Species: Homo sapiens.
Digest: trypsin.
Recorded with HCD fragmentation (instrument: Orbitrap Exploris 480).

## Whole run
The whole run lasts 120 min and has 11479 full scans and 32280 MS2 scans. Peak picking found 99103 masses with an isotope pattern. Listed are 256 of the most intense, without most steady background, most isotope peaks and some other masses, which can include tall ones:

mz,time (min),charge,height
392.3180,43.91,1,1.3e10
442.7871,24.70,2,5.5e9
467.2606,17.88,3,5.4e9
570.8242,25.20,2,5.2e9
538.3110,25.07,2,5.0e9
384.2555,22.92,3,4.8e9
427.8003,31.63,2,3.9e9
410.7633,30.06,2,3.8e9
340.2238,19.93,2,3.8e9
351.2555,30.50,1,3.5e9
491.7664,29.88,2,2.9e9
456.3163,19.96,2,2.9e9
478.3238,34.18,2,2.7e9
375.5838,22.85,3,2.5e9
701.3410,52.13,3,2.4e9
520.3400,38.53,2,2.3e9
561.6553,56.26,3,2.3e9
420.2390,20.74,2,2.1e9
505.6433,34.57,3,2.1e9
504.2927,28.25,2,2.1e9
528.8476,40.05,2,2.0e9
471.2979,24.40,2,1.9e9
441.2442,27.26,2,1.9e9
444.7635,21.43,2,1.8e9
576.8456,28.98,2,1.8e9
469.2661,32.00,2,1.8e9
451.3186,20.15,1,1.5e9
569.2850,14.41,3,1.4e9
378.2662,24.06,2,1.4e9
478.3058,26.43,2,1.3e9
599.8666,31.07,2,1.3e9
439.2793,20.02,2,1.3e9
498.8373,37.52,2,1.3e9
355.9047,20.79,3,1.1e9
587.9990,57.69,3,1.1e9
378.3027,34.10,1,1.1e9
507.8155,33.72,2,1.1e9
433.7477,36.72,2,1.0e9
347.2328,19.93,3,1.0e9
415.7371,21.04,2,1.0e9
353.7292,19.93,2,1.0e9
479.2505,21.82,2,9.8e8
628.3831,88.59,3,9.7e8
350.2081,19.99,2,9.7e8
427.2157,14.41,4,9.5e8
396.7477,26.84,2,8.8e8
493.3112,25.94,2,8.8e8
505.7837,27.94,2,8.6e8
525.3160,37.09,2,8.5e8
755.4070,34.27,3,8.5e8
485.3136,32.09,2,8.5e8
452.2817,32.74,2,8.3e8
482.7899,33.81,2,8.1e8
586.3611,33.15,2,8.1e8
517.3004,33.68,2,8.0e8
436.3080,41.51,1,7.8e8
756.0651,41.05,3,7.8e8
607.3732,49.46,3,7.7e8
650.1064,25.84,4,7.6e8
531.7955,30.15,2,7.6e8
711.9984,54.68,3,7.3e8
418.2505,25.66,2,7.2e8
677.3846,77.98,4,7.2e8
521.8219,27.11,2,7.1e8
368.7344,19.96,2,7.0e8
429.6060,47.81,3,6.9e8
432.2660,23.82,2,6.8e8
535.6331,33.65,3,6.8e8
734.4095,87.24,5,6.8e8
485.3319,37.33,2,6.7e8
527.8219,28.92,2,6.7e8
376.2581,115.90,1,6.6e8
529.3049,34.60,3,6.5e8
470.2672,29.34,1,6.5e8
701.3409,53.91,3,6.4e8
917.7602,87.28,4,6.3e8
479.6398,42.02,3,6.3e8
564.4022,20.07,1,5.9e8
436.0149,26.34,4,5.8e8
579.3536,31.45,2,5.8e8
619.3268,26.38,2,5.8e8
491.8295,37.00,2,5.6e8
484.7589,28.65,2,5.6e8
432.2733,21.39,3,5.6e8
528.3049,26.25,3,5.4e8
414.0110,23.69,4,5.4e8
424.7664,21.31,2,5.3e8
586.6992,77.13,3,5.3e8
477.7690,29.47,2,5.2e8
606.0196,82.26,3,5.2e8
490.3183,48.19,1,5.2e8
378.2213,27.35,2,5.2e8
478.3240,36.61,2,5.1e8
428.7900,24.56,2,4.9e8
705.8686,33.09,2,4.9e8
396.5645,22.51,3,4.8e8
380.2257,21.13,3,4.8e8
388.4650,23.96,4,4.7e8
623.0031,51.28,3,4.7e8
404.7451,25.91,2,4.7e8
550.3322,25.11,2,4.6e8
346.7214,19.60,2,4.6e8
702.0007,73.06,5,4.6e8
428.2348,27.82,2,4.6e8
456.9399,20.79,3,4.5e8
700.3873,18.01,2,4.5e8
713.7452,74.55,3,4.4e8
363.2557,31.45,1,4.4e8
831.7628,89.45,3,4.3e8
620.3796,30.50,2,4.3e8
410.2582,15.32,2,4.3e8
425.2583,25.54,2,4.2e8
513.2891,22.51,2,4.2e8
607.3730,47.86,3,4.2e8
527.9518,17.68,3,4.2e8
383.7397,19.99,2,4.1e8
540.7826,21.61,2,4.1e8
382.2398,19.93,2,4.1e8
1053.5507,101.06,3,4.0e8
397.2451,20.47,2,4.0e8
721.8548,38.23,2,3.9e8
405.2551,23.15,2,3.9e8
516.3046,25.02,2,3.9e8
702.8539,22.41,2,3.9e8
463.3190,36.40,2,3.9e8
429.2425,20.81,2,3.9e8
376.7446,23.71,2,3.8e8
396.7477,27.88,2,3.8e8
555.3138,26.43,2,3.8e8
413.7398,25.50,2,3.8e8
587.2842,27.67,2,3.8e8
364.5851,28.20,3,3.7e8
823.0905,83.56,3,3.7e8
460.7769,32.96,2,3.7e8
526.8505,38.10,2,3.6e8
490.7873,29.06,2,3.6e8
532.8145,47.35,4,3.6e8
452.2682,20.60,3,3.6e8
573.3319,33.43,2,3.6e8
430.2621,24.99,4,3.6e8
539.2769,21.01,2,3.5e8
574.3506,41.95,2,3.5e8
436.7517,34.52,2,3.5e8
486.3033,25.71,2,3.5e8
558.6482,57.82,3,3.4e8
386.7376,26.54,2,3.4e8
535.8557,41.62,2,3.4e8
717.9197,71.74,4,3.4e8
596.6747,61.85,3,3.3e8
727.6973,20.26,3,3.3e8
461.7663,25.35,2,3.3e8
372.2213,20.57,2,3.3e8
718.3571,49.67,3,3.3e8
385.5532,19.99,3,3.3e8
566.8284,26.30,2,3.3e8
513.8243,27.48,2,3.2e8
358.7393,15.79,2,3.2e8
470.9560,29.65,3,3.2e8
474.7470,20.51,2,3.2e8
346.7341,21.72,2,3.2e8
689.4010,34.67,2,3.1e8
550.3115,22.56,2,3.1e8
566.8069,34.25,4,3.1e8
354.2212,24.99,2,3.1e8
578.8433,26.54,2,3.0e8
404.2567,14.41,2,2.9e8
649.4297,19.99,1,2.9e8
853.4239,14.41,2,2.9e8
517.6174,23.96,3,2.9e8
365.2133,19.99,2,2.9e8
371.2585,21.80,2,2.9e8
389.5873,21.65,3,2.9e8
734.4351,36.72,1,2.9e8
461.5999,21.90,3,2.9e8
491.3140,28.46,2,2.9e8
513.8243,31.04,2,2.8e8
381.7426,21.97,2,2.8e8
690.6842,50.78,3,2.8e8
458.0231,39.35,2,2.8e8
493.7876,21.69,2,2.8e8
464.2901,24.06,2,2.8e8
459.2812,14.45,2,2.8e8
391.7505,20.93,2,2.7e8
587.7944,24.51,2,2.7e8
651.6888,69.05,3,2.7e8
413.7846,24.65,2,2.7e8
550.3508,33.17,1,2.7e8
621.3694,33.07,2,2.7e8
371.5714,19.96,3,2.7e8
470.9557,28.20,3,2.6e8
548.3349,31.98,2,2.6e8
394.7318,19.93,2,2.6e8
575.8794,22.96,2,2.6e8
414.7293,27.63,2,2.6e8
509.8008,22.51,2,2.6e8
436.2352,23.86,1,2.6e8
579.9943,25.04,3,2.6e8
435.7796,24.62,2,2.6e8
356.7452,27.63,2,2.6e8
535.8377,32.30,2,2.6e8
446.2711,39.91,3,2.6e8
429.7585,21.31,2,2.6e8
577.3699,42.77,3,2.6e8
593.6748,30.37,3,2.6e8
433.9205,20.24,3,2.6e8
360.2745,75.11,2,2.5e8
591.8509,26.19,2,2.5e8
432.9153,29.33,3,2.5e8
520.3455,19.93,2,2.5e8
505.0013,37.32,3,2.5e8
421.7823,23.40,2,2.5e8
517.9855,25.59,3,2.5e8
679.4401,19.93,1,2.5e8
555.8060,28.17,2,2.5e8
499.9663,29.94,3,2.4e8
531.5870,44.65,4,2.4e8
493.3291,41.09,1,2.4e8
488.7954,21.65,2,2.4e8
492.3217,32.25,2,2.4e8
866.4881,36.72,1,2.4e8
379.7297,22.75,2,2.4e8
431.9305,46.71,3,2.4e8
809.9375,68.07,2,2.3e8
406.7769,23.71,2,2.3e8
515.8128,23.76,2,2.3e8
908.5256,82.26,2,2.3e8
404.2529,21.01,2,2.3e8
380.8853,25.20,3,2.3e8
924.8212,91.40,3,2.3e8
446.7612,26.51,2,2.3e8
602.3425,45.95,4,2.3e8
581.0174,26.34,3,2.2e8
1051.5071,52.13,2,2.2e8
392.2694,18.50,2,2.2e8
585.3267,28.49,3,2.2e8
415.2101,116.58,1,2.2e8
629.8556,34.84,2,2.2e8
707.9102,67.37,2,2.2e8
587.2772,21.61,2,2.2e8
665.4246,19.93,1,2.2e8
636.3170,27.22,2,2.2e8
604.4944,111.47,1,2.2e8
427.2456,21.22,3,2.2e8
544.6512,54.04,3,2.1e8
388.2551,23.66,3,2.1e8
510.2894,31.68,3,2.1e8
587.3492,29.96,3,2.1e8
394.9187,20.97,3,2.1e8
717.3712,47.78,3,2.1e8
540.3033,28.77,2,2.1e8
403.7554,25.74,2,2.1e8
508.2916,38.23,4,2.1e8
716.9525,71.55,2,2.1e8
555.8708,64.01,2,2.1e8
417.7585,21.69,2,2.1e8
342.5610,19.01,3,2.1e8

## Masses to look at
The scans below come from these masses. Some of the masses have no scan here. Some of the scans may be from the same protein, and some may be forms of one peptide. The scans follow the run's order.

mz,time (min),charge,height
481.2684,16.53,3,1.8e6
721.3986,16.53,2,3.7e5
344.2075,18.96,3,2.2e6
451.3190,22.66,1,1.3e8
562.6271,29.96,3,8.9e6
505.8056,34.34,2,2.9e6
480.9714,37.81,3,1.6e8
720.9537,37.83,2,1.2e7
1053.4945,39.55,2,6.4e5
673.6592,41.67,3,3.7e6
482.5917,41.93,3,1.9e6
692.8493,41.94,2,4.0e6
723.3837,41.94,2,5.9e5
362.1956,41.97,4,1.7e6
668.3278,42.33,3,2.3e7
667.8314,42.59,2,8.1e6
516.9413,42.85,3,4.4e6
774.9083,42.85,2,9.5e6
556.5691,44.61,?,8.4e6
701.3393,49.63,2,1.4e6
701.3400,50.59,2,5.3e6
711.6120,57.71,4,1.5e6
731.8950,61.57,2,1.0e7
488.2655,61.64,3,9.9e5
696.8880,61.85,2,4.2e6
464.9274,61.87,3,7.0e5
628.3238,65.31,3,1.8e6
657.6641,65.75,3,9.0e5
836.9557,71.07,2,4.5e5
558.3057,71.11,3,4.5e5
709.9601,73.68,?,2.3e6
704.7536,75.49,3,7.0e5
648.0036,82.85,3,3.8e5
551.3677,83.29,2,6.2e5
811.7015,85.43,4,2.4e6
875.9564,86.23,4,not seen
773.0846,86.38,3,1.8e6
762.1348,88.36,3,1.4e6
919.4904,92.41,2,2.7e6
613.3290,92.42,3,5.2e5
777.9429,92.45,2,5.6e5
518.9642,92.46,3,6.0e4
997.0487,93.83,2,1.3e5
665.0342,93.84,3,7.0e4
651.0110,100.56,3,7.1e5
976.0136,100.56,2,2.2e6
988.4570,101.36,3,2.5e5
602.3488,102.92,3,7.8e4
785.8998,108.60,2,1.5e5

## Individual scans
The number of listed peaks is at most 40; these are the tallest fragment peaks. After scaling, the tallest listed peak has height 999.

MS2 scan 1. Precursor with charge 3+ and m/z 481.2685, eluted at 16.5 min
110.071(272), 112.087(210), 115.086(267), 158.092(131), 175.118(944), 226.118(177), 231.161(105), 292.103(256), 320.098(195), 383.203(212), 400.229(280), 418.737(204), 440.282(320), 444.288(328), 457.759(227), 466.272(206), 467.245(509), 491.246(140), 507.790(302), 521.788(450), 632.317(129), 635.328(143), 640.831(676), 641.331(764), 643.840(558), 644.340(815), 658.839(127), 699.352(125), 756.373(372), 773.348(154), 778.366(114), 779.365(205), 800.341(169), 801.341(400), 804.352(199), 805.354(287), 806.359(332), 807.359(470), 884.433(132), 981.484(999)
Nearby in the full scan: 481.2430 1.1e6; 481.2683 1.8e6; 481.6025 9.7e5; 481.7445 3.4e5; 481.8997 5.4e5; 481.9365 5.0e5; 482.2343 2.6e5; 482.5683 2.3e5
Peptide: (+304.21)-RPQGGNQPQR
Probability: 0.99
Peak labels:
- 981.484: y9+
- 175.118: y1+
- 521.788: b7++
- 756.373: y7+
- 400.229: y3+
- 457.759: b6++
- 383.203: y3-NH3+
- 112.087: R-NH3 immonium
- 491.246: y9++
- 884.433: y8+
- 158.092: y1-NH3+
- 699.352: y6+
- 231.161: b1++

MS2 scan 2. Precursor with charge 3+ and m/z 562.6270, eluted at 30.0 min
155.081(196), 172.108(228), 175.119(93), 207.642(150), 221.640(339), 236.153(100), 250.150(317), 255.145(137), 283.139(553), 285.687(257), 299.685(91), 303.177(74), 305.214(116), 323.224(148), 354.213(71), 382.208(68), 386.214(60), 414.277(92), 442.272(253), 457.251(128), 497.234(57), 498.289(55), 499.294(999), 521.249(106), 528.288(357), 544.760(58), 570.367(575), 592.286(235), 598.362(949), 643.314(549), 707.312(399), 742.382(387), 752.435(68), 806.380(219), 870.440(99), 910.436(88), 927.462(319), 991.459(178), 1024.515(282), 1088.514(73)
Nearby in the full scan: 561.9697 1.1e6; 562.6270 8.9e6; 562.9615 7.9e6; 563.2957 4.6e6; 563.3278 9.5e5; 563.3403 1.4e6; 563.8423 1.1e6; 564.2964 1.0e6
Peptide: (+304.21)-HGVPGQVDAAM(+15.99)AGR
Probability: 0.99
Peak labels:
- 499.294: b2+
- 598.362: b3+
- 570.367: a3+
- 283.139: int PGQ
- 643.314: y7-CH4SO+
- 707.312: y7+
- 742.382: y8-CH4SO+
- 528.288: y6-CH4SO+
- 221.640: b1++
- 927.462: y10-CH4SO+
- 250.150: b2++
- 1024.515: y11-CH4SO+
- 442.272: b1+
- 592.286: y6+
- 806.380: y8+
- 155.081: int PG
- 991.459: y10+
- 457.251: y5-CH4SO+
- 305.214: whole tag
- 521.249: y5+
- 870.440: y9-CH4SO+
- 175.119: y1+
- 414.277: a1+
- 299.685: b3++
- 303.177: y3+
- 1088.514: y11+
- 752.435: b5+
- 382.208: int VPGQ
- 386.214: y4-CH4SO+
- 544.760: y11++
- 497.234: int PGQVD

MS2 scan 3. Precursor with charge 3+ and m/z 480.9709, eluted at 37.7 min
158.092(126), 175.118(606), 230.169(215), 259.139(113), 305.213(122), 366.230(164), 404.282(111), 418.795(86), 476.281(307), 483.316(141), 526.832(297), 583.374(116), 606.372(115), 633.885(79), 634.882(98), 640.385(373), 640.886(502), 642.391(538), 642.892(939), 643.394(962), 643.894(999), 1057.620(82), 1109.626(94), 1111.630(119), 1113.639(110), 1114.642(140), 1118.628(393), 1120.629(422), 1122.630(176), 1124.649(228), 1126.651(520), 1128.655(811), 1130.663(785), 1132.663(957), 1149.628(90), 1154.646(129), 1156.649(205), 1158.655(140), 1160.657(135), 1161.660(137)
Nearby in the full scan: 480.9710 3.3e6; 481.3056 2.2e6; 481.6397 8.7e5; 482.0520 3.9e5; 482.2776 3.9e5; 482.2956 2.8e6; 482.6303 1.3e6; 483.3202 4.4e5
Peptide: (+304.21)-VK(+304.21)ESITR
Probability: 0.90
Peak labels:
- 175.118: y1+
- 476.281: y4+
- 526.832: b4++
- 483.316: b3++
- 158.092: y1-NH3+
- 305.213: whole tag
- 583.374: b5++
- 259.139: y2-NH3+
- 404.282: b1+
- 418.795: b2++

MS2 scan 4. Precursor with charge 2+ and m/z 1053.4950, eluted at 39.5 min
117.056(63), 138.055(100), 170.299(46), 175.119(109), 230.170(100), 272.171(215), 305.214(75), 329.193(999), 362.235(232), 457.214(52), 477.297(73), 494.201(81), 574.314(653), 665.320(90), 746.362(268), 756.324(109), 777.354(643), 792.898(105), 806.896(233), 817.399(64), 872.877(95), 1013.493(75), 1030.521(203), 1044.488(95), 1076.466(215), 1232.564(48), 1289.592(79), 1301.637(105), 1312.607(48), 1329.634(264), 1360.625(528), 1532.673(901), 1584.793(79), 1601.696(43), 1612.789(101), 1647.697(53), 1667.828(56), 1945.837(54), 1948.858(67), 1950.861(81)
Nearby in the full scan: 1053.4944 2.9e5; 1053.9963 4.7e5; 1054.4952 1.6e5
Peptide: none found

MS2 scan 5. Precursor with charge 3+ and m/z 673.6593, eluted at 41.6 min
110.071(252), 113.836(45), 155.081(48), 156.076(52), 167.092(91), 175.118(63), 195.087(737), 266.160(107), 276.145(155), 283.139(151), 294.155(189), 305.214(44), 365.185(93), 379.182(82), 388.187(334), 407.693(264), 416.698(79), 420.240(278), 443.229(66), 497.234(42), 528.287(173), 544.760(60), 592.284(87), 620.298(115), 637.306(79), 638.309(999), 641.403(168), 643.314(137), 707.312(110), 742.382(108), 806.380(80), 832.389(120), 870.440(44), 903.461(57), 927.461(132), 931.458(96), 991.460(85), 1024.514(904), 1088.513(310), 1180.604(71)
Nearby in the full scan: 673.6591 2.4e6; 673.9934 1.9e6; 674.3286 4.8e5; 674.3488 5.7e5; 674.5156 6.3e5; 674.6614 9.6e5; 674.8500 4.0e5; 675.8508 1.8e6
Compared with scan 2, this peptide measures about 333.10 Da heavier. The peaks in common include scan 2's y1+, y6+, y7+, y8+, y10+, y11+ and y11++. Moved by the same mass, divided by the ion's charge: that scan's b1++ to 388.187 (b3++ here), b2+ to 832.389 (b4+ here), b2++ to 416.698 (b4++ here), b3+ to 931.458 (b5+ here).
Peptide: (+304.21)-DW(+31.99)HGVPGQVDAAM(+15.99)AGR
Probability: 0.90
Peak labels:
- 638.309: b2+
- 1024.514: y11-CH4SO+
- 195.087: int HG
- 388.187: b3++
- 1088.513: y11+
- 420.240: b1+
- 407.693: b4-H2O++
- 110.071: H immonium
- 294.155: int HGV
- 528.287: y6-CH4SO+
- 283.139: int PGQ
- 643.314: y7-CH4SO+
- 927.461: y10-CH4SO+
- 832.389: b4+
- 620.298: b2-H2O+
- 707.312: y7+
- 742.382: y8-CH4SO+
- 931.458: b5+
- 167.092: int HG-CO
- 592.284: y6+
- 991.460: y10+
- 379.182: b3-H2O++
- 806.380: y8+
- 416.698: b4++
- 1180.604: y13-CH4SO+
- 175.118: y1+
- 544.760: y11++
- 903.461: a5+
- 155.081: int PG
- 870.440: y9-CH4SO+
- 305.214: whole tag
- 497.234: int PGQVD

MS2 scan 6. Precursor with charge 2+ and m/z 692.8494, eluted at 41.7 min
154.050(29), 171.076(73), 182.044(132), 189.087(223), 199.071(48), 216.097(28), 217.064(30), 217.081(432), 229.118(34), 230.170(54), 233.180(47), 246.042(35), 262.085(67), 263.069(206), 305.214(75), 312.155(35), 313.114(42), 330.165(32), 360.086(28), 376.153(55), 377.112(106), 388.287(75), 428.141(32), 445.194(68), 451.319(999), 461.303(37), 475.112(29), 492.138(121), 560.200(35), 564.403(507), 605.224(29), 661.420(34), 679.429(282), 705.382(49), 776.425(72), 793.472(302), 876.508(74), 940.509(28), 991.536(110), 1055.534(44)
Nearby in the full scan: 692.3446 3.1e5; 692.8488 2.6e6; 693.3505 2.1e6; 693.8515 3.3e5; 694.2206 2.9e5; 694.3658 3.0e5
Peptide: SEIDM(+15.99)NDIK(+304.21)
Probability: 0.99
Peak labels:
- 451.319: y1+
- 564.403: y2+
- 217.081: b2+
- 793.472: y4+
- 679.429: y3+
- 189.087: a2+
- 263.069: int DM(+15.99)
- 492.138: int DM(+15.99)ND
- 991.536: y6-CH4SO+
- 377.112: int DM(+15.99)N
- 305.214: whole tag
- 876.508: y5-CH4SO+
- 445.194: b4+
- 262.085: int M(+15.99)N
- 376.153: int IDM(+15.99)
- 199.071: b2-H2O+
- 1055.534: y6+
- 312.155: b3-H2O+
- 229.118: int ID
- 661.420: y3-H2O+
- 330.165: b3+
- 940.509: y5+

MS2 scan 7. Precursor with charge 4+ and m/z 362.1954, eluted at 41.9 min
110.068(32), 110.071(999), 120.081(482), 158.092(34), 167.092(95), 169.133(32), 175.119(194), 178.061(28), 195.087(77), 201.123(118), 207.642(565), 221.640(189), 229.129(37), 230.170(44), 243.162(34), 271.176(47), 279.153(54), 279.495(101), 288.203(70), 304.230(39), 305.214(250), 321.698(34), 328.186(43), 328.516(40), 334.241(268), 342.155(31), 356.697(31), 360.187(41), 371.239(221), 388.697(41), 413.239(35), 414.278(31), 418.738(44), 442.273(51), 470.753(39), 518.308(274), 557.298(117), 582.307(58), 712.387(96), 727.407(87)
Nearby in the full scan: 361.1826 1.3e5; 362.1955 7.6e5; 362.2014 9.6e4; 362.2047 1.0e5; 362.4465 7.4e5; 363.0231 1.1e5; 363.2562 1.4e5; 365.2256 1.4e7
Peptide: (+304.21)-HDLGHFM(+15.99)LR
Probability: 0.99
Peak labels:
- 110.071: H immonium
- 120.081: F immonium
- 518.308: y4-CH4SO+
- 305.214: whole tag
- 371.239: y3-CH4SO+
- 175.119: y1+
- 221.640: b1++
- 557.298: b2+
- 712.387: y6-CH4SO+
- 167.092: int GH-CO
- 727.407: b4+
- 195.087: int GH
- 288.203: y2+
- 582.307: y4+
- 279.153: b2++
- 442.273: b1+
- 271.176: y2-NH3+
- 328.186: y5-CH4SO++
- 360.187: y5++
- 388.697: y6++
- 158.092: y1-NH3+
- 414.278: a1+
- 342.155: int GHF
- 356.697: y6-CH4SO++

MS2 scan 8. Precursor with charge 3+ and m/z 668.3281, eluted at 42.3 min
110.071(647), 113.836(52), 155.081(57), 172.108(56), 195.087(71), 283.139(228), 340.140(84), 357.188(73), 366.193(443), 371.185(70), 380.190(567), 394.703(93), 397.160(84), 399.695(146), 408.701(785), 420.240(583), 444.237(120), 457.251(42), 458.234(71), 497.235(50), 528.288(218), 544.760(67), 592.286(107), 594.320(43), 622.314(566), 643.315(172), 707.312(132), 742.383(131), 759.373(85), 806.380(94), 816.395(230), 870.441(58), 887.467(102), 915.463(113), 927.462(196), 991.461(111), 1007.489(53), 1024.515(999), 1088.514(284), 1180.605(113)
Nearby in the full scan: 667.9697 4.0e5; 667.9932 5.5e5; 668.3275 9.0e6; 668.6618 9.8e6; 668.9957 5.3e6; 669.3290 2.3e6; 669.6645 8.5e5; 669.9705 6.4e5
Compared with scan 5, the neutral mass is about 15.99 Da lighter. Shared peaks include that scan's b1+, y6+, y7+, y8+, y10+, y11+ and y11++. Moved by the same mass, divided by the ion's charge: that scan's b2+ to 622.314, b3++ to 380.190, b4+ to 816.395, b4++ to 408.701, b5+ to 915.463.
Peptide: (+304.21)-DW(+15.99)HGVPGQVDAAM(+15.99)AGR
Probability: 0.75
Peak labels:
- 1024.515: y11-CH4SO+
- 408.701: b4++
- 110.071: H immonium
- 420.240: b1+
- 380.190: b3++
- 622.314: b2+
- 1088.514: y11+
- 816.395: b4+
- 283.139: int PGQ
- 528.288: y6-CH4SO+
- 927.462: y10-CH4SO+
- 643.315: y7-CH4SO+
- 399.695: b4-H2O++
- 707.312: y7+
- 742.383: y8-CH4SO+
- 915.463: b5+
- 1180.605: y13-CH4SO+
- 991.461: y10+
- 592.286: y6+
- 887.467: a5+
- 806.380: y8+
- 759.373: b3+
- 340.140: int W(+15.99)H
- 397.160: int W(+15.99)HG
- 195.087: int HG
- 458.234: b5++
- 371.185: b3-H2O++
- 544.760: y11++
- 870.441: y9-CH4SO+
- 155.081: int PG
- 497.235: int PGQVD
- 594.320: a2+
- 457.251: y5-CH4SO+

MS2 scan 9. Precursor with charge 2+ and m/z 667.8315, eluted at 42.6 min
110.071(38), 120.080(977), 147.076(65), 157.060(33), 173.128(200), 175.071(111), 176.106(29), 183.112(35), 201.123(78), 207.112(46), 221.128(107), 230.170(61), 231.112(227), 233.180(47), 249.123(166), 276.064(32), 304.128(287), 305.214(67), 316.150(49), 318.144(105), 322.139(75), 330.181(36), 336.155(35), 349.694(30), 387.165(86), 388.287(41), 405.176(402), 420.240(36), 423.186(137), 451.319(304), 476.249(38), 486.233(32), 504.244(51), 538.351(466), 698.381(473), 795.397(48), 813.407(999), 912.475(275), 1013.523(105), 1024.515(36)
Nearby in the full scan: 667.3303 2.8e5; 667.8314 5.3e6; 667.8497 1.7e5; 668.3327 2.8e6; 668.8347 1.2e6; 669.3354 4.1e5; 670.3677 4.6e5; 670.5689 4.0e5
Peptide: SSFTVDC(+57.02)SK(+304.21)
Probability: 0.99
Peak labels:
- 813.407: y4+
- 120.080: F immonium
- 698.381: y3+
- 538.351: y2+
- 405.176: b4-H2O+
- 451.319: y1+
- 304.128: b3-H2O+
- 912.475: y5+
- 231.112: int FT-H2O
- 173.128: int TV-CO
- 249.123: int FT
- 423.186: b4+
- 175.071: b2+
- 221.128: int FT-CO
- 318.144: int SFT-H2O
- 1013.523: y6+
- 201.123: int TV
- 322.139: b3+
- 305.214: whole tag
- 147.076: a2+
- 504.244: b5-H2O+
- 316.150: int TVD
- 795.397: y4-H2O+
- 336.155: int SFT
- 183.112: int TV-H2O
- 157.060: b2-H2O+
- 276.064: int DC(+57.02)

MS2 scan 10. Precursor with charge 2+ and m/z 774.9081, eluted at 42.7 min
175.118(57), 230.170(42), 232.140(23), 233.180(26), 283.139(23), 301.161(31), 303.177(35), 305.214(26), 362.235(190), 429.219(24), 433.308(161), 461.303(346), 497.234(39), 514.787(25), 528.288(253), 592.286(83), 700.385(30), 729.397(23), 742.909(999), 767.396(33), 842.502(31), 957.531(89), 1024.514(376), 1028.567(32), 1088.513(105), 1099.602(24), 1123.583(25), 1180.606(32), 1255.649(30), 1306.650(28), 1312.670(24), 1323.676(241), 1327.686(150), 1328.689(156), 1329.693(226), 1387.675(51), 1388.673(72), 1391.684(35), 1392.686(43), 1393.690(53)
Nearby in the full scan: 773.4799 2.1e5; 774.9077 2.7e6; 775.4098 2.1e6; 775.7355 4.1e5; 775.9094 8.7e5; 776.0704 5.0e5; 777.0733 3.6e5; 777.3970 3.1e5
Against scan 2, the neutral mass is about 137.06 Da lighter. Shared peaks include scan 2's y1+, y3+, y6+ and y11+. Shifted by that mass: that scan's b2+ to 362.235 (b1+ here), b3+ to 461.303 (b2+ here).
Peptide: (+304.21)-GVPGQVDAAM(+15.99)AGR
Probability: 0.99
Peak labels:
- 742.909: precursor-CH4SO++
- 1024.514: y11-CH4SO+
- 461.303: b2+
- 528.288: y6-CH4SO+
- 362.235: b1+
- 433.308: a2+
- 1088.513: y11+
- 957.531: b7+
- 592.286: y6+
- 175.118: y1+
- 497.234: int PGQVD
- 303.177: y3+
- 1028.567: b8+
- 842.502: b6+
- 305.214: whole tag
- 1123.583: y12-CH4SO+
- 1099.602: b9+
- 232.140: y2+
- 283.139: int PGQ

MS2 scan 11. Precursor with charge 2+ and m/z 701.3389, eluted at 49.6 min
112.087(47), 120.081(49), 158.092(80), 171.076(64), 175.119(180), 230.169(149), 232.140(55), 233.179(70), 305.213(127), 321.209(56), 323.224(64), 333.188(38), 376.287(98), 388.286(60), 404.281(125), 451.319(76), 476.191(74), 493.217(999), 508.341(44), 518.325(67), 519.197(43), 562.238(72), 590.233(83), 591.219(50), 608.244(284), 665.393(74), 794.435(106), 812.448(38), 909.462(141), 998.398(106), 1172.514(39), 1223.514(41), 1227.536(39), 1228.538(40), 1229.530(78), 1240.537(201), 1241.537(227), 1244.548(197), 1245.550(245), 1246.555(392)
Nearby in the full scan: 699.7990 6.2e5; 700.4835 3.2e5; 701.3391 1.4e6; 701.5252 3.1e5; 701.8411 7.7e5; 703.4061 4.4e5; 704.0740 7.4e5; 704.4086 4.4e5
Peptide: (+304.21)-VNFEDC(+57.02)TGR
Probability: 0.99
Peak labels:
- 493.217: y4+
- 608.244: y5+
- 175.119: y1+
- 909.462: b5+
- 305.213: whole tag
- 404.281: b1+
- 794.435: b4+
- 998.398: y8+
- 376.287: a1+
- 590.233: y5-H2O+
- 158.092: y1-NH3+
- 476.191: y4-NH3+
- 665.393: b3+
- 518.325: b2+
- 232.140: y2+
- 591.219: y5-NH3+
- 120.081: F immonium
- 112.087: R-NH3 immonium
- 333.188: y3+

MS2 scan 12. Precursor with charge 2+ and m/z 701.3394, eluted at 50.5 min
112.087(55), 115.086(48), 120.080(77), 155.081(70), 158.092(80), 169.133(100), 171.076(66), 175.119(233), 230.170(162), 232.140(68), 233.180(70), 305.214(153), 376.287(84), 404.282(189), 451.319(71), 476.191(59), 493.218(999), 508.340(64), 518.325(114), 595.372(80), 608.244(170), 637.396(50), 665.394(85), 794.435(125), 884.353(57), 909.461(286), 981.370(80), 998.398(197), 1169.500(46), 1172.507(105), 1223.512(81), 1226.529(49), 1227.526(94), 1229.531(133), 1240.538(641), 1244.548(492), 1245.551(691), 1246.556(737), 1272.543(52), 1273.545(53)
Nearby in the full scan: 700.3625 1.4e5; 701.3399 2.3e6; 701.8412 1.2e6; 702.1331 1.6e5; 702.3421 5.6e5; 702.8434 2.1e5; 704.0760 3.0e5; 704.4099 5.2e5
The same precursor as scan 11. The peaks in common include scan 11's b3+, b4+, b5+, y1+, y2+, y4+, y5+ and y8+.
Peptide: (+304.21)-VNFEDC(+57.02)TGR
Probability: 0.99
Peak labels:
- 493.218: y4+
- 909.461: b5+
- 175.119: y1+
- 998.398: y8+
- 404.282: b1+
- 608.244: y5+
- 305.214: whole tag
- 794.435: b4+
- 518.325: b2+
- 665.394: b3+
- 376.287: a1+
- 158.092: y1-NH3+
- 981.370: y8-NH3+
- 120.080: F immonium
- 232.140: y2+
- 476.191: y4-NH3+
- 884.353: y7+
- 112.087: R-NH3 immonium
- 637.396: a3+

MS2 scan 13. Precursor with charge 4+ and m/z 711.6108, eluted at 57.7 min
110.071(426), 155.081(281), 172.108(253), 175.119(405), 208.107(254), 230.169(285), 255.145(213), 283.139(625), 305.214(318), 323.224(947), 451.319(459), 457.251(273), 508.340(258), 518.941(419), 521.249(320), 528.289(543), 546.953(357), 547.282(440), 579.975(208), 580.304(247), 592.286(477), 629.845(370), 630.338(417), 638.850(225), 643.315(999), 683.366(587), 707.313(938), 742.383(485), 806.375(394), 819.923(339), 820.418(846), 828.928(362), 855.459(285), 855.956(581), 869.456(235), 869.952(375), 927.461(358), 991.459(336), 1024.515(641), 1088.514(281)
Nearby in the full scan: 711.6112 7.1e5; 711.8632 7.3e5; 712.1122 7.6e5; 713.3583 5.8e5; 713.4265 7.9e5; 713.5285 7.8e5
Compared with scan 2, the neutral mass is about 1157.55 Da heavier. The peaks in common include that scan's y1+, y5+, y6+, y7+, y8+, y10+ and y11+. Moved by the same mass, divided by the ion's charge: scan 2's b2++ to 828.928 (b11++ here).
Peptide: (+304.21)-QPQFISRDWHGVPGQVDAAM(+15.99)AGR
Probability: 0.90
Peak labels:
- 643.315: y7-CH4SO+
- 707.313: y7+
- 820.418: b11-NH3++
- 1024.515: y11-CH4SO+
- 283.139: int PGQ
- 528.289: y6-CH4SO+
- 742.383: y8-CH4SO+
- 592.286: y6+
- 110.071: H immonium
- 630.338: b8-NH3++
- 175.119: y1+
- 806.375: y8+
- 869.952: b12-NH3++
- 629.845: b8-H2O++
- 828.928: b11++
- 927.461: y10-CH4SO+
- 819.923: b11-H2O++
- 991.459: y10+
- 521.249: y5+
- 305.214: whole tag
- 1088.514: y11+
- 457.251: y5-CH4SO+
- 869.456: b12-H2O++
- 638.850: b8++

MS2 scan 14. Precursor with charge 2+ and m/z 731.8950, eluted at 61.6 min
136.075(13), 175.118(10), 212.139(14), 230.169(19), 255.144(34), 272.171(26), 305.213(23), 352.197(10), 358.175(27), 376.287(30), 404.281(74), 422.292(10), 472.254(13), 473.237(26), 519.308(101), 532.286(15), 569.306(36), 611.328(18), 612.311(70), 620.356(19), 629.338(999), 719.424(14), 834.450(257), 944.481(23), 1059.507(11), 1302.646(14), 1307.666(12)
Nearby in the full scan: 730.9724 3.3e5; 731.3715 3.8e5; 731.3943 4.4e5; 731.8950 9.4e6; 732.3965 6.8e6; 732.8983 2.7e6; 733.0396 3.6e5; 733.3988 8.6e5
Peptide: (+304.21)-VDTVDPPYPR
Probability: 0.99
Peak labels:
- 629.338: y5+
- 834.450: b5+
- 519.308: b2+
- 404.281: b1+
- 612.311: y5-NH3+
- 255.144: y2-NH3+
- 376.287: a1+
- 358.175: int PPY
- 272.171: y2+
- 944.481: y8+
- 305.213: whole tag
- 620.356: b3+
- 532.286: y4+
- 719.424: b4+
- 136.075: Y immonium
- 1059.507: y9+
- 175.118: y1+

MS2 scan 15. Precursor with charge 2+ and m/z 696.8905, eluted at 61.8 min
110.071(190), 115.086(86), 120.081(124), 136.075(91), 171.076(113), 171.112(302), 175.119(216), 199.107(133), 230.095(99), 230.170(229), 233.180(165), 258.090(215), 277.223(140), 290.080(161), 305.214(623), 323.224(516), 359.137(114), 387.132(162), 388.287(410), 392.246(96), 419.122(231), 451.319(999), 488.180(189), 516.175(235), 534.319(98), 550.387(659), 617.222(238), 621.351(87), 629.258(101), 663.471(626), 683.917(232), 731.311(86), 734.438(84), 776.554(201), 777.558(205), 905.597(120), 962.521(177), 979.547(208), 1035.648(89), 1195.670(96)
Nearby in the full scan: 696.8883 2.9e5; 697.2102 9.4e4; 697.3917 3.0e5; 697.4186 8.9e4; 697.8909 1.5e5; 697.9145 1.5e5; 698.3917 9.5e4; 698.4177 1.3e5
Peptide: TPC(+57.02)EEILVK(+304.21)
Probability: 0.99
Peak labels:
- 451.319: y1+
- 550.387: y2+
- 663.471: y3+
- 305.214: whole tag
- 171.112: a2+
- 617.222: b5+
- 516.175: int PC(+57.02)EE
- 419.122: int C(+57.02)EE
- 776.554: y4+
- 488.180: b4+
- 387.132: int PC(+57.02)E
- 199.107: b2+
- 905.597: y5+
- 359.137: b3+
- 629.258: int PC(+57.02)EEI

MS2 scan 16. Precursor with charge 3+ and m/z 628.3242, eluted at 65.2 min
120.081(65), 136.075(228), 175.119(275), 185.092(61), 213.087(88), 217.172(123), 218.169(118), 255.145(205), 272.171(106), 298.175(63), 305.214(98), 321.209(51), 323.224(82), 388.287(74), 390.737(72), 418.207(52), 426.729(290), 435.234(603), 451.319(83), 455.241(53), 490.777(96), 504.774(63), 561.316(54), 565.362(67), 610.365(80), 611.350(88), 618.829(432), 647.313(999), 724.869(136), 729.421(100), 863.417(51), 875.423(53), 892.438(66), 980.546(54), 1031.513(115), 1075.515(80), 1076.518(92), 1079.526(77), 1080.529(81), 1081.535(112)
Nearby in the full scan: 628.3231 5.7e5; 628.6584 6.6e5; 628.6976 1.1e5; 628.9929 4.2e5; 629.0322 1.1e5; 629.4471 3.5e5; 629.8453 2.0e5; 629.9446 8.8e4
Peptide: (+304.21)-RFEDGVLDPDYPR
Probability: 0.99
Peak labels:
- 647.313: y5+
- 435.234: y3+
- 618.829: b8++
- 426.729: b4++
- 175.119: y1+
- 136.075: Y immonium
- 255.145: y2-NH3+
- 724.869: b10++
- 1031.513: y9+
- 272.171: y2+
- 305.214: whole tag
- 213.087: int DP
- 892.438: b5-NH3+
- 120.081: F immonium
- 504.774: b6++
- 185.092: int DP-CO
- 561.316: b7++
- 875.423: y7+
- 455.241: b5++
- 418.207: y3-NH3+

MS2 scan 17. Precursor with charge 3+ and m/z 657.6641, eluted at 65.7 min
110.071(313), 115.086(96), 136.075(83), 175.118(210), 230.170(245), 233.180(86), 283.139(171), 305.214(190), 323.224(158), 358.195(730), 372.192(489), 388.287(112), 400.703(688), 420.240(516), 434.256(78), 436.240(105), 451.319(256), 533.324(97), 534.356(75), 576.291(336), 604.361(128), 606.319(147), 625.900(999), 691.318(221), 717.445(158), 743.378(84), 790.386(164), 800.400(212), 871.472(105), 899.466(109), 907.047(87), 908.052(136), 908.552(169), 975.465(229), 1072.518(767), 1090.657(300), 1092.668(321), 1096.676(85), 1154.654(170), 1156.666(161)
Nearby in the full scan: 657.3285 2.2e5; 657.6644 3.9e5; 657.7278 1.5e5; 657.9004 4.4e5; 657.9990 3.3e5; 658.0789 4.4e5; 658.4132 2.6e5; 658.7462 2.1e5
Peptide: (+304.21)-DWHGVPGQVDAAMAGR
Probability: 0.99
Peak labels:
- 1072.518: y11+
- 400.703: b4++
- 420.240: b1+
- 372.192: b3++
- 576.291: y6+
- 110.071: H immonium
- 975.465: y10+
- 691.318: y7+
- 800.400: b4+
- 175.118: y1+
- 305.214: whole tag
- 283.139: int PGQ
- 790.386: y8+
- 606.319: b2+
- 899.466: b5+
- 871.472: a5+
- 743.378: b3+

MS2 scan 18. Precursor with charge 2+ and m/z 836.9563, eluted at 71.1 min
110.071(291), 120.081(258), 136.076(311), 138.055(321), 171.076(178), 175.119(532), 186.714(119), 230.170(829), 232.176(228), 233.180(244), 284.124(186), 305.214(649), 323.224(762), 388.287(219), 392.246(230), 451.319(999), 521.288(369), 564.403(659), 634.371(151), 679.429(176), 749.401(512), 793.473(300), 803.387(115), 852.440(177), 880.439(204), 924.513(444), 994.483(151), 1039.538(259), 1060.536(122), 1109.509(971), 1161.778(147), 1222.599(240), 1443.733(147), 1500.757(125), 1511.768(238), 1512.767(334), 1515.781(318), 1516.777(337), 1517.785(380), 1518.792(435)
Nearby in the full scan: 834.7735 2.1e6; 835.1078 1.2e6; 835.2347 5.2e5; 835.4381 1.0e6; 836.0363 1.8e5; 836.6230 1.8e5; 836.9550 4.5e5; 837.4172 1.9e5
Against scan 6, this peptide measures about 288.21 Da heavier. Shared peaks include that scan's y1+, y2+, y3+ and y4+.
Peptide: (+304.21)-SEIDMNDIK(+304.21)
Probability: 0.99
Peak labels:
- 451.319: y1+
- 1109.509: b7+
- 564.403: y2+
- 305.214: whole tag
- 749.401: b4+
- 924.513: y5+
- 521.288: b2+
- 793.473: y4+
- 1039.538: y6+
- 1222.599: b8+
- 392.246: b1+
- 880.439: b5+
- 852.440: a5+
- 679.429: y3+
- 994.483: b6+
- 634.371: b3+

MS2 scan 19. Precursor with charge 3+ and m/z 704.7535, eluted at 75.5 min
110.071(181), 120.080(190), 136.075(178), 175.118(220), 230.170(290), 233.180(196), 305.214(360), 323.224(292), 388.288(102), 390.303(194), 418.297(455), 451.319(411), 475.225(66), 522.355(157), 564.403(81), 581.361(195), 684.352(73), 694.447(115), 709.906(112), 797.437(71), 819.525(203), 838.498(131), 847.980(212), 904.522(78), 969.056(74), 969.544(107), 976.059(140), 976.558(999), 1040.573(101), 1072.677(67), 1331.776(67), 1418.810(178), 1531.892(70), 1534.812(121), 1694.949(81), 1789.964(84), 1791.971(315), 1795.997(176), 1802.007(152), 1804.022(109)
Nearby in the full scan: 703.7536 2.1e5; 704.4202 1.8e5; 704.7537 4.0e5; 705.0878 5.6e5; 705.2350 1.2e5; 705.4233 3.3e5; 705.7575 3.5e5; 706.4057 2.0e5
Peptide: (+304.21)-IYISGMAPRPSLAK(+304.21)
Probability: 0.99
Peak labels:
- 418.297: b1+
- 451.319: y1+
- 305.214: whole tag
- 847.980: y13++
- 819.525: y5+
- 581.361: b2+
- 390.303: a1+
- 1418.810: y11+
- 136.075: Y immonium
- 522.355: y2+
- 838.498: b5+
- 694.447: b3+
- 709.906: y11++
- 969.544: b6+
- 1040.573: b7+
- 1694.949: y13+
- 1531.892: y12+
- 1072.677: y7+
- 1331.776: y10+

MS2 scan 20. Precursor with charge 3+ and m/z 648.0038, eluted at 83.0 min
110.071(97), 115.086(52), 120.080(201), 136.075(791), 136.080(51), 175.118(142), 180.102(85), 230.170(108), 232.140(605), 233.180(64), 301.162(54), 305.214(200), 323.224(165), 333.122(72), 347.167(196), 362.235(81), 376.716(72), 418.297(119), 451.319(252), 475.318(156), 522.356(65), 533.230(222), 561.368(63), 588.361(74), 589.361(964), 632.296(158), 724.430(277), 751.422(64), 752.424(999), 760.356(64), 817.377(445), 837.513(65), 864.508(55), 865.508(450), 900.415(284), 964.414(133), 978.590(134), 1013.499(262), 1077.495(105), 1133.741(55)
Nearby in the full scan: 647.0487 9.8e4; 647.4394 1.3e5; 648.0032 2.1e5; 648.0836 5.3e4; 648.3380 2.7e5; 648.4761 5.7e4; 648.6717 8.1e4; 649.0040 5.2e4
Peptide: (+304.21)-GLNYIIM(+15.99)GQVGEDGR
Probability: 0.99
Peak labels:
- 752.424: b4+
- 589.361: b3+
- 136.075: Y immonium
- 232.140: y2+
- 865.508: b5+
- 817.377: y8+
- 900.415: y9-CH4SO+
- 724.430: a4+
- 1013.499: y10-CH4SO+
- 533.230: y5+
- 305.214: whole tag
- 347.167: y3+
- 632.296: y6+
- 475.318: b2+
- 175.118: y1+
- 978.590: b6+
- 964.414: y9+
- 1077.495: y10+
- 362.235: b1+
- 333.122: int M(+15.99)GQ
- 837.513: a5+
- 760.356: y7+
- 561.368: a3+

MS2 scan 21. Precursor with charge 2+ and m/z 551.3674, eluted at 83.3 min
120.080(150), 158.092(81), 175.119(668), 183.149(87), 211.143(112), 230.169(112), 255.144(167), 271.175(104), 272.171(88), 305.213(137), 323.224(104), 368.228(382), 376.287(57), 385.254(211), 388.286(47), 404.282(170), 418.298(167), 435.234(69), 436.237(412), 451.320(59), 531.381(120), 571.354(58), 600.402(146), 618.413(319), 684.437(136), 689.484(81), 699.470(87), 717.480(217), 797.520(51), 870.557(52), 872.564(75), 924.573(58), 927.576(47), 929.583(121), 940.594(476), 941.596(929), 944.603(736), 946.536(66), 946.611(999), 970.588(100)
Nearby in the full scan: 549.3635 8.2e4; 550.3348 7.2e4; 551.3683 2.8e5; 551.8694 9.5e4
Peptide: (+304.21)-LLSVPLR
Probability: 0.80
Peak labels:
- 175.119: y1+
- 368.228: y3-NH3+
- 618.413: b3+
- 717.480: b4+
- 385.254: y3+
- 418.298: b1+
- 600.402: b3-H2O+
- 305.213: whole tag
- 684.437: y6+
- 531.381: b2+
- 271.175: y2-NH3+
- 699.470: b4-H2O+
- 158.092: y1-NH3+
- 689.484: a4+
- 571.354: y5+

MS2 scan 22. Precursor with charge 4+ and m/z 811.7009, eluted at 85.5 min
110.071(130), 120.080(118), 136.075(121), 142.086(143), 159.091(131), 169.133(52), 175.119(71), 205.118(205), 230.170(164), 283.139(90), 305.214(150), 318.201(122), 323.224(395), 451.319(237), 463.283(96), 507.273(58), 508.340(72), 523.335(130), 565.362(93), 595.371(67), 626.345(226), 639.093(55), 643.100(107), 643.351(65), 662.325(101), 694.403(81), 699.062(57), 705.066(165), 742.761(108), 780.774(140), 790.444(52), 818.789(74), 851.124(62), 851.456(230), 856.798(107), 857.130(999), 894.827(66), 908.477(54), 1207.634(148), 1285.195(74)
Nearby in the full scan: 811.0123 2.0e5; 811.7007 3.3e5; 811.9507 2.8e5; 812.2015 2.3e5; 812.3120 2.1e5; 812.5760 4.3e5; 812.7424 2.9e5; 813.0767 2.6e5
Peptide: not identified

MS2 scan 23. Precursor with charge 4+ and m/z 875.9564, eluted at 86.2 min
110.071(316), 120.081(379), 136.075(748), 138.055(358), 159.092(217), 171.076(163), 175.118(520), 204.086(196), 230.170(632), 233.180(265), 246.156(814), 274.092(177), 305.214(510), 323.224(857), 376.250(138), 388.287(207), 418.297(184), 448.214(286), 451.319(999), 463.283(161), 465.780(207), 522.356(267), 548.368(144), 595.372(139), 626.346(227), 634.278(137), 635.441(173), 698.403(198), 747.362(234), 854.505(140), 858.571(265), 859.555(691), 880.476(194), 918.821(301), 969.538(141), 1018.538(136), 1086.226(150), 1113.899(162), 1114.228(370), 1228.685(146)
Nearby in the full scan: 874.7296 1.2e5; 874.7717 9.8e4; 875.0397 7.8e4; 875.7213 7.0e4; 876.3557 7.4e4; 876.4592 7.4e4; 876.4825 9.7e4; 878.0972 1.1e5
Peptide: no peptide assigned

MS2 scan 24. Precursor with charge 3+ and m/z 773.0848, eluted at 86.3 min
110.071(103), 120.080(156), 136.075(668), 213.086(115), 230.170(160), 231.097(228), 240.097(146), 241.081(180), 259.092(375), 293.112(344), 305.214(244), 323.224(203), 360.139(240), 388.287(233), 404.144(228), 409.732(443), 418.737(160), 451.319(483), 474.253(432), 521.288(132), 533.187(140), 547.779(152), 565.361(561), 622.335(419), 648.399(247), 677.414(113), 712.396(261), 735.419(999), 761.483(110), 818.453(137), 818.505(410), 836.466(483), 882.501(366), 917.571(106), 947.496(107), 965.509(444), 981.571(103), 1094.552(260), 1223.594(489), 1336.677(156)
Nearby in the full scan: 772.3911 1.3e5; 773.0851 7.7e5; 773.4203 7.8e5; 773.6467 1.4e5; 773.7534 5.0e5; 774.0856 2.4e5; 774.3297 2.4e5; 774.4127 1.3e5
Peptide: (+304.21)-SETITEEELVGLM(+15.99)NK(+304.21)
Probability: 0.99
Peak labels:
- 735.419: b4+
- 565.361: y2+
- 1223.594: b8+
- 451.319: y1+
- 836.466: b5+
- 965.509: b6+
- 622.335: b3+
- 818.505: y5-CH4SO+
- 259.092: int EE
- 882.501: y5+
- 712.396: y3+
- 1094.552: b7+
- 648.399: y3-CH4SO+
- 305.214: whole tag
- 360.139: int TEE
- 231.097: int ET
- 241.081: int EE-H2O
- 1336.677: b9+
- 818.453: b5-H2O+
- 521.288: b2+
- 213.086: int ET-H2O
- 761.483: y4-CH4SO+
- 947.496: b6-H2O+
- 917.571: y6-CH4SO+
- 981.571: y6+

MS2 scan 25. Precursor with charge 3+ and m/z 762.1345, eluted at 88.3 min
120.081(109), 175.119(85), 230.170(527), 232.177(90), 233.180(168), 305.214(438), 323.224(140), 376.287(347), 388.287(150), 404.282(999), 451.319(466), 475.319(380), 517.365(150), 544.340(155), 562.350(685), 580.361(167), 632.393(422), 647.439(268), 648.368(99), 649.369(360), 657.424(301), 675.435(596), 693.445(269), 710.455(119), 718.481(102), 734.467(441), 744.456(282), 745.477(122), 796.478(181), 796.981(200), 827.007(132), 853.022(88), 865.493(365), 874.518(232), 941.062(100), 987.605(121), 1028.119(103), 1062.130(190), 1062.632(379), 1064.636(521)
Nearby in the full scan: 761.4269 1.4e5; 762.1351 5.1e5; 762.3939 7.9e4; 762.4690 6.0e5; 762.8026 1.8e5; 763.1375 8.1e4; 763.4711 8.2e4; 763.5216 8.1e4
Peptide: (+304.21)-VLDLELK(+304.21)GDIEK(+304.21)
Probability: 0.99
Peak labels:
- 404.282: b1+
- 562.350: y2-H2O+
- 675.435: y3-H2O+
- 451.319: y1+
- 305.214: whole tag
- 632.393: b3+
- 865.493: y5+
- 376.287: a1+
- 693.445: y3+
- 874.518: b5+
- 796.981: b9++ isotope
- 796.478: b9++
- 580.361: y2+
- 517.365: b2+
- 827.007: y9++
- 745.477: b4+
- 987.605: b6+
- 710.455: b7++
- 941.062: y11++
- 853.022: b10++

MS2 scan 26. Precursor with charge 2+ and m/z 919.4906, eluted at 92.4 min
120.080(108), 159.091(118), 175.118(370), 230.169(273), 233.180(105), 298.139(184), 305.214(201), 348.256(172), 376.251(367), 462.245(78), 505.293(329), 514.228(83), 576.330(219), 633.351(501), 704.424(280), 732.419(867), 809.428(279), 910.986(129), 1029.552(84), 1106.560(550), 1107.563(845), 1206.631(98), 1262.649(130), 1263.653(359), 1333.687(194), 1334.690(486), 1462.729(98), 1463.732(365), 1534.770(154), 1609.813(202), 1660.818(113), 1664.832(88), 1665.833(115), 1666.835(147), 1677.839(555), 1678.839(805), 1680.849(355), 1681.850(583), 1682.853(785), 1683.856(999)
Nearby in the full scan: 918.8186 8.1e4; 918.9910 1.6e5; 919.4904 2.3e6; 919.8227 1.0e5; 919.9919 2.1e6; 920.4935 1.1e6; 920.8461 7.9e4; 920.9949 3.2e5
Peptide: (+304.21)-AEAGVPAEFSIWTR
Probability: 0.99
Peak labels:
- 732.419: b5+
- 1106.560: y9+
- 633.351: b4+
- 175.118: y1+
- 376.251: b1+
- 1263.653: b10+
- 505.293: b2+
- 704.424: a5+
- 809.428: y6+
- 576.330: b3+
- 305.214: whole tag
- 1333.687: y12+
- 298.139: int PAE
- 348.256: a1+
- 1262.649: y11+
- 159.091: W immonium
- 120.080: F immonium
- 1462.729: y13+
- 1029.552: b8+
- 462.245: y3+

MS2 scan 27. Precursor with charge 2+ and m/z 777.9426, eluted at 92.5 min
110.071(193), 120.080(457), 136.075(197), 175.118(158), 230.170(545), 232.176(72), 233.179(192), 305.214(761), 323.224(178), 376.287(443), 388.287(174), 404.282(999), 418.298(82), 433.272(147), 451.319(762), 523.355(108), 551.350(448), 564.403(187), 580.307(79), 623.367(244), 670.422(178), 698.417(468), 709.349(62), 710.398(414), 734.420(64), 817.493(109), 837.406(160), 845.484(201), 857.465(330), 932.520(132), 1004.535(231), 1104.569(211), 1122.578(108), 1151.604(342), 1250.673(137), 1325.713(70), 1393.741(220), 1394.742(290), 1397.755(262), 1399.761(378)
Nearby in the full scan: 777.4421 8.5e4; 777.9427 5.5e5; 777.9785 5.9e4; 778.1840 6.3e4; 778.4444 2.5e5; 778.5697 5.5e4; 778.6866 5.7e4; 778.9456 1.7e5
Peptide: (+304.21)-VFFFSGDK(+304.21)
Probability: 0.99
Peak labels:
- 404.282: b1+
- 451.319: y1+
- 305.214: whole tag
- 698.417: b3+
- 120.080: F immonium
- 551.350: b2+
- 376.287: a1+
- 710.398: y4+
- 1151.604: y7+
- 857.465: y5+
- 623.367: y3+
- 1004.535: y6+
- 1104.569: b7+
- 845.484: b4+
- 670.422: a3+
- 932.520: b5+
- 817.493: a4+
- 523.355: a2+

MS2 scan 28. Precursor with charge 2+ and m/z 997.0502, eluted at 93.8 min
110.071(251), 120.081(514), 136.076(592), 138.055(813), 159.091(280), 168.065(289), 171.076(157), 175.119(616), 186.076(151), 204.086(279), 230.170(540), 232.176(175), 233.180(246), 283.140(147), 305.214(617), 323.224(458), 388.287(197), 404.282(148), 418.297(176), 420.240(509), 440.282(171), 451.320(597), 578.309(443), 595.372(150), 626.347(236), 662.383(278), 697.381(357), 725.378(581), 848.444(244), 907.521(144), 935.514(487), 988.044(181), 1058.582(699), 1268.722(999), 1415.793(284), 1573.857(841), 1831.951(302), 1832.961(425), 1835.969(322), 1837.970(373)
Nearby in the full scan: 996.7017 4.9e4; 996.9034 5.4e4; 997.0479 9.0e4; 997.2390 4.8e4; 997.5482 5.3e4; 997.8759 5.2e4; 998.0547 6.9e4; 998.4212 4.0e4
Peptide: (+304.21)-DGTFPLPIGESVTVTR
Probability: 0.90
Peak labels:
- 1268.722: y12+
- 1573.857: y15+
- 1058.582: y10+
- 305.214: whole tag
- 175.119: y1+
- 725.378: b4+
- 120.081: F immonium
- 420.240: b1+
- 935.514: b6+
- 578.309: b3+
- 697.381: a4+
- 1415.793: y13+
- 662.383: y6+
- 848.444: y8+
- 626.347: y12-NH3++
- 988.044: precursor-H2O++
- 907.521: a6+

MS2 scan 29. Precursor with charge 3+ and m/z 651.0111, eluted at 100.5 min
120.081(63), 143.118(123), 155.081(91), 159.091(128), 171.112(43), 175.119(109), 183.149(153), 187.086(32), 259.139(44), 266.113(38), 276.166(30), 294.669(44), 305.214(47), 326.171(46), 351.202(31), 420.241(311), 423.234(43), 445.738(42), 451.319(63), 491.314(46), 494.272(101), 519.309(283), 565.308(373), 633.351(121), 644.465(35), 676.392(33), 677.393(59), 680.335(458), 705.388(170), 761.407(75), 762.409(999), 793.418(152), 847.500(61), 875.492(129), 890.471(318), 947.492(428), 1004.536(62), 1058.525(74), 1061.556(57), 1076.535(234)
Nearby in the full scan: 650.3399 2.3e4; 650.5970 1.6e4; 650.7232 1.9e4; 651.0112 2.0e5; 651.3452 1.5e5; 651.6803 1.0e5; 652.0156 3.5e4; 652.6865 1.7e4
Peptide: (+304.21)-DVWGIEGPIDAAFTR
Probability: 0.99
Peak labels:
- 762.409: b4+
- 680.335: y6+
- 947.492: y9+
- 565.308: y5+
- 890.471: y8+
- 420.241: b1+
- 519.309: b2+
- 1076.535: y10+
- 705.388: b3+
- 793.418: y7+
- 875.492: b5+
- 159.091: W immonium
- 143.118: int GI-CO
- 175.119: y1+
- 494.272: y4+
- 155.081: int GP
- 1058.525: y10-H2O+
- 120.081: F immonium
- 1004.536: b6+
- 847.500: a5+
- 677.393: a3+
- 1061.556: b7+
- 305.214: whole tag
- 326.171: int PID
- 491.314: a2+
- 259.139: y2-NH3+
- 171.112: int GI
- 423.234: y3+
- 445.738: y8++
- 276.166: y2+

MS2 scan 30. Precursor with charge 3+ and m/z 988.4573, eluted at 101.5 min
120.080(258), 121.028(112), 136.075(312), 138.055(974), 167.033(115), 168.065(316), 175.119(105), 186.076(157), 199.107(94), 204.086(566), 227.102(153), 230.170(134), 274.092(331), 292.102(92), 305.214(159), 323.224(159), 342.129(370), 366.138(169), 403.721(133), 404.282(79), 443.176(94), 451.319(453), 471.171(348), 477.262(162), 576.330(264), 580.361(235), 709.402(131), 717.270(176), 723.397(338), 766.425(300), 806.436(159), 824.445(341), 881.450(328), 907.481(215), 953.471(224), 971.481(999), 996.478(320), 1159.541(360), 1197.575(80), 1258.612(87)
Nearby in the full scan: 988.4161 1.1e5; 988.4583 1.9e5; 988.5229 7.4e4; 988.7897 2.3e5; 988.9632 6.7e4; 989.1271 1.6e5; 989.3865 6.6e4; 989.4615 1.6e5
Peptide: (+304.21)-GDVFTM(+15.99)PEDEYTVYDDGEEK(+304.21)
Probability: 0.99
Peak labels:
- 971.481: b6+
- 451.319: y1+
- 342.129: int PED
- 1159.541: y7+
- 471.171: int PEDE
- 824.445: b5+
- 723.397: b4+
- 881.450: y5+
- 996.478: y6+
- 136.075: Y immonium
- 766.425: y4+
- 576.330: b3+
- 120.080: F immonium
- 580.361: y2+
- 953.471: b6-H2O+
- 907.481: b6-CH4SO+
- 477.262: b2+
- 806.436: b5-H2O+
- 305.214: whole tag
- 227.102: int PE
- 709.402: y3+
- 199.107: int PE-CO
- 1258.612: y8+
- 1197.575: b8+

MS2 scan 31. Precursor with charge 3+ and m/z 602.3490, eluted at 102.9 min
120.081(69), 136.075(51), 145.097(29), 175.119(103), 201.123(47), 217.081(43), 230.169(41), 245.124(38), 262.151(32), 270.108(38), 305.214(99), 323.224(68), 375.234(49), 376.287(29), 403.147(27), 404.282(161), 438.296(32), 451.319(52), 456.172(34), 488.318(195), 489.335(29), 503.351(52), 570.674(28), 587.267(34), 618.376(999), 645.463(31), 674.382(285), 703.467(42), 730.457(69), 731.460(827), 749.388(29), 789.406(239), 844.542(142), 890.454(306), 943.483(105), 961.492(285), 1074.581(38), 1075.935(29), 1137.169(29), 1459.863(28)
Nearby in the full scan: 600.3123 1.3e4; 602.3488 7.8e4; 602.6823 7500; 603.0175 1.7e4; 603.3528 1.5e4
Peptide: (+304.21)-VVDLLATDADIISR
Probability: 0.99
Peak labels:
- 618.376: b3+
- 731.460: b4+
- 890.454: y8+
- 961.492: y9+
- 674.382: y6+
- 789.406: y7+
- 488.318: y4+
- 404.282: b1+
- 844.542: b5+
- 943.483: y9-H2O+
- 175.119: y1+
- 305.214: whole tag
- 503.351: b2+
- 375.234: y3+
- 201.123: int IS
- 217.081: int TD
- 703.467: a4+
- 1074.581: y10+
- 245.124: y2-NH3+
- 262.151: y2+
- 376.287: a1+
- 403.147: int TDAD

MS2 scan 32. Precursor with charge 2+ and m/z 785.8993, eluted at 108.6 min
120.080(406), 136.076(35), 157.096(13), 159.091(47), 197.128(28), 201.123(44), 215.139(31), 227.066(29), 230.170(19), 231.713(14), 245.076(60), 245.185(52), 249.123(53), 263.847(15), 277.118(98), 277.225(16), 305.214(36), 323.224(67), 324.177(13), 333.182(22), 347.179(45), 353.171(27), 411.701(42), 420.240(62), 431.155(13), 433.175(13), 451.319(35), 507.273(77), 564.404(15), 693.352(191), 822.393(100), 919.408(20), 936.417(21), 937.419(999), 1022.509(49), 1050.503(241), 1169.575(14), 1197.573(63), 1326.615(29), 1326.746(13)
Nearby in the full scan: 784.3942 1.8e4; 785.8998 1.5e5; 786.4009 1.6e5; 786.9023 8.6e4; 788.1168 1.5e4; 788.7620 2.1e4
Peptide: (+304.21)-DSWEDIFELL
Probability: 0.99
Peak labels:
- 937.419: b5+
- 120.080: F immonium
- 1050.503: b6+
- 693.352: b3+
- 822.393: b4+
- 277.118: int FE
- 507.273: b2+
- 1197.573: b7+
- 420.240: b1+
- 245.076: int ED
- 249.123: int FE-CO
- 245.185: y2+
- 1022.509: a6+
- 159.091: W immonium
- 305.214: whole tag
- 227.066: int ED-H2O
- 1326.615: b8+
- 919.408: b5-H2O+
- 1169.575: a7+
- 431.155: int WED

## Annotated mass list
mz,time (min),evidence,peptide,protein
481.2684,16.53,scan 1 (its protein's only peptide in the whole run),(+304.21)-RPQGGNQPQR,PRB3 (or a close relative) (rests on one peptide)
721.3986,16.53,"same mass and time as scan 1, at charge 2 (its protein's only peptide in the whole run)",(+304.21)-RPQGGNQPQR,PRB3 (or a close relative) (rests on one peptide)
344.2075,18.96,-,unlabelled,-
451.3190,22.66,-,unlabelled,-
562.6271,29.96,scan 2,(+304.21)-HGVPGQVDAAM(+15.99)AGR,VTN
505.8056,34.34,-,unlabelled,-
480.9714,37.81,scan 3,(+304.21)-VK(+304.21)ESITR,FLNA (or a close relative)
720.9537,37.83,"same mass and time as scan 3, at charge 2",(+304.21)-VK(+304.21)ESITR,FLNA (or a close relative)
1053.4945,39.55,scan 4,unlabelled,-
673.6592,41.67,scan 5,(+304.21)-DW(+31.99)HGVPGQVDAAM(+15.99)AGR,VTN
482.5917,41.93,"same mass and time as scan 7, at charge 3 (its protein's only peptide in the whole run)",(+304.21)-HDLGHFM(+15.99)LR,BLVRB (rests on one peptide)
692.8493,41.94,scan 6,SEIDM(+15.99)NDIK(+304.21),ANXA1
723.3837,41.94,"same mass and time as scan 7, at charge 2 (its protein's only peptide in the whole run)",(+304.21)-HDLGHFM(+15.99)LR,BLVRB (rests on one peptide)
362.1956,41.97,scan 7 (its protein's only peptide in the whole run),(+304.21)-HDLGHFM(+15.99)LR,BLVRB (rests on one peptide)
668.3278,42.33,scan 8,(+304.21)-DW(+15.99)HGVPGQVDAAM(+15.99)AGR (uncertain),"VTN, if the peptide is right"
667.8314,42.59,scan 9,SSFTVDC(+57.02)SK(+304.21),FLNA
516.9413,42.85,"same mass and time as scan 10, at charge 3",(+304.21)-GVPGQVDAAM(+15.99)AGR,VTN
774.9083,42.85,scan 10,(+304.21)-GVPGQVDAAM(+15.99)AGR,VTN
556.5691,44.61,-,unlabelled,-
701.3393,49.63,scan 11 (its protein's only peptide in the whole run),(+304.21)-VNFEDC(+57.02)TGR,CDH1 (rests on one peptide)
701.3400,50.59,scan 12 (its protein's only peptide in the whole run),(+304.21)-VNFEDC(+57.02)TGR,CDH1 (rests on one peptide)
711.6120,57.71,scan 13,(+304.21)-QPQFISRDWHGVPGQVDAAM(+15.99)AGR,VTN
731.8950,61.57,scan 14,(+304.21)-VDTVDPPYPR,VTN
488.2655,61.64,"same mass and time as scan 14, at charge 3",(+304.21)-VDTVDPPYPR,VTN
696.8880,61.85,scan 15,TPC(+57.02)EEILVK(+304.21),FLNA
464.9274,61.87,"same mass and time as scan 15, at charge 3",TPC(+57.02)EEILVK(+304.21),FLNA
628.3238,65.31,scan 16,(+304.21)-RFEDGVLDPDYPR,VTN
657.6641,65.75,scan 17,(+304.21)-DWHGVPGQVDAAMAGR,VTN
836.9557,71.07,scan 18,(+304.21)-SEIDMNDIK(+304.21),ANXA1
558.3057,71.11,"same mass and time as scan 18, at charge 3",(+304.21)-SEIDMNDIK(+304.21),ANXA1
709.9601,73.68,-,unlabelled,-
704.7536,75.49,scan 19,(+304.21)-IYISGMAPRPSLAK(+304.21),VTN
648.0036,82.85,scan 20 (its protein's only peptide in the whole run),(+304.21)-GLNYIIM(+15.99)GQVGEDGR,PCOLCE2 (rests on one peptide)
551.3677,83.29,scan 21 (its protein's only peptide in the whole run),(+304.21)-LLSVPLR (uncertain),"PYCARD, if the peptide is right (rests on one peptide)"
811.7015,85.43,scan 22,unlabelled,-
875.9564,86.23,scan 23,unlabelled,-
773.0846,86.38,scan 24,(+304.21)-SETITEEELVGLM(+15.99)NK(+304.21),CBR1
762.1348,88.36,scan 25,(+304.21)-VLDLELK(+304.21)GDIEK(+304.21),ANXA1
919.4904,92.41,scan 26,(+304.21)-AEAGVPAEFSIWTR,FLNA
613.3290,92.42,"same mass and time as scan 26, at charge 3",(+304.21)-AEAGVPAEFSIWTR,FLNA
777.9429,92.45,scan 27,(+304.21)-VFFFSGDK(+304.21),VTN
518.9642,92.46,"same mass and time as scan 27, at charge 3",(+304.21)-VFFFSGDK(+304.21),VTN
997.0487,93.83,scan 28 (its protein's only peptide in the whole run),(+304.21)-DGTFPLPIGESVTVTR,ICAM1 (rests on one peptide)
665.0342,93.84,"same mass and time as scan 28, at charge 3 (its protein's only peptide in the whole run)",(+304.21)-DGTFPLPIGESVTVTR,ICAM1 (rests on one peptide)
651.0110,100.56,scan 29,(+304.21)-DVWGIEGPIDAAFTR,VTN
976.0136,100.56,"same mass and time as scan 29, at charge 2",(+304.21)-DVWGIEGPIDAAFTR,VTN
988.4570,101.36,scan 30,(+304.21)-GDVFTM(+15.99)PEDEYTVYDDGEEK(+304.21),VTN
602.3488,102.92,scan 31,(+304.21)-VVDLLATDADIISR,ADSS1
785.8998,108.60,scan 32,(+304.21)-DSWEDIFELL,VTN

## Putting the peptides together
- Scans 2, 5, 10, 13, 14, 16, 17, 19, 27, 29, 30 and 32: 11 peptides of Vitronectin (VTN, P04004). These scans cover residues 65-84, 198-212, 229-241, 311-320, 331-367, 436-443 and 454-463 of its 478 residues. Scan 8 may belong here too.
- Scans 3, 9, 15 and 26: 4 peptides of Filamin-A (FLNA, P21333). These scans cover residues 2140-2146, 2251-2264, 2576-2584 and 2599-2607 of its 2647 residues. 1 of the peptides could also come from a close relative.
- Scans 6, 18 and 25: 2 peptides of Annexin A1 (ANXA1, P04083). These scans cover residues 251-262 and 304-312 of its 346 residues.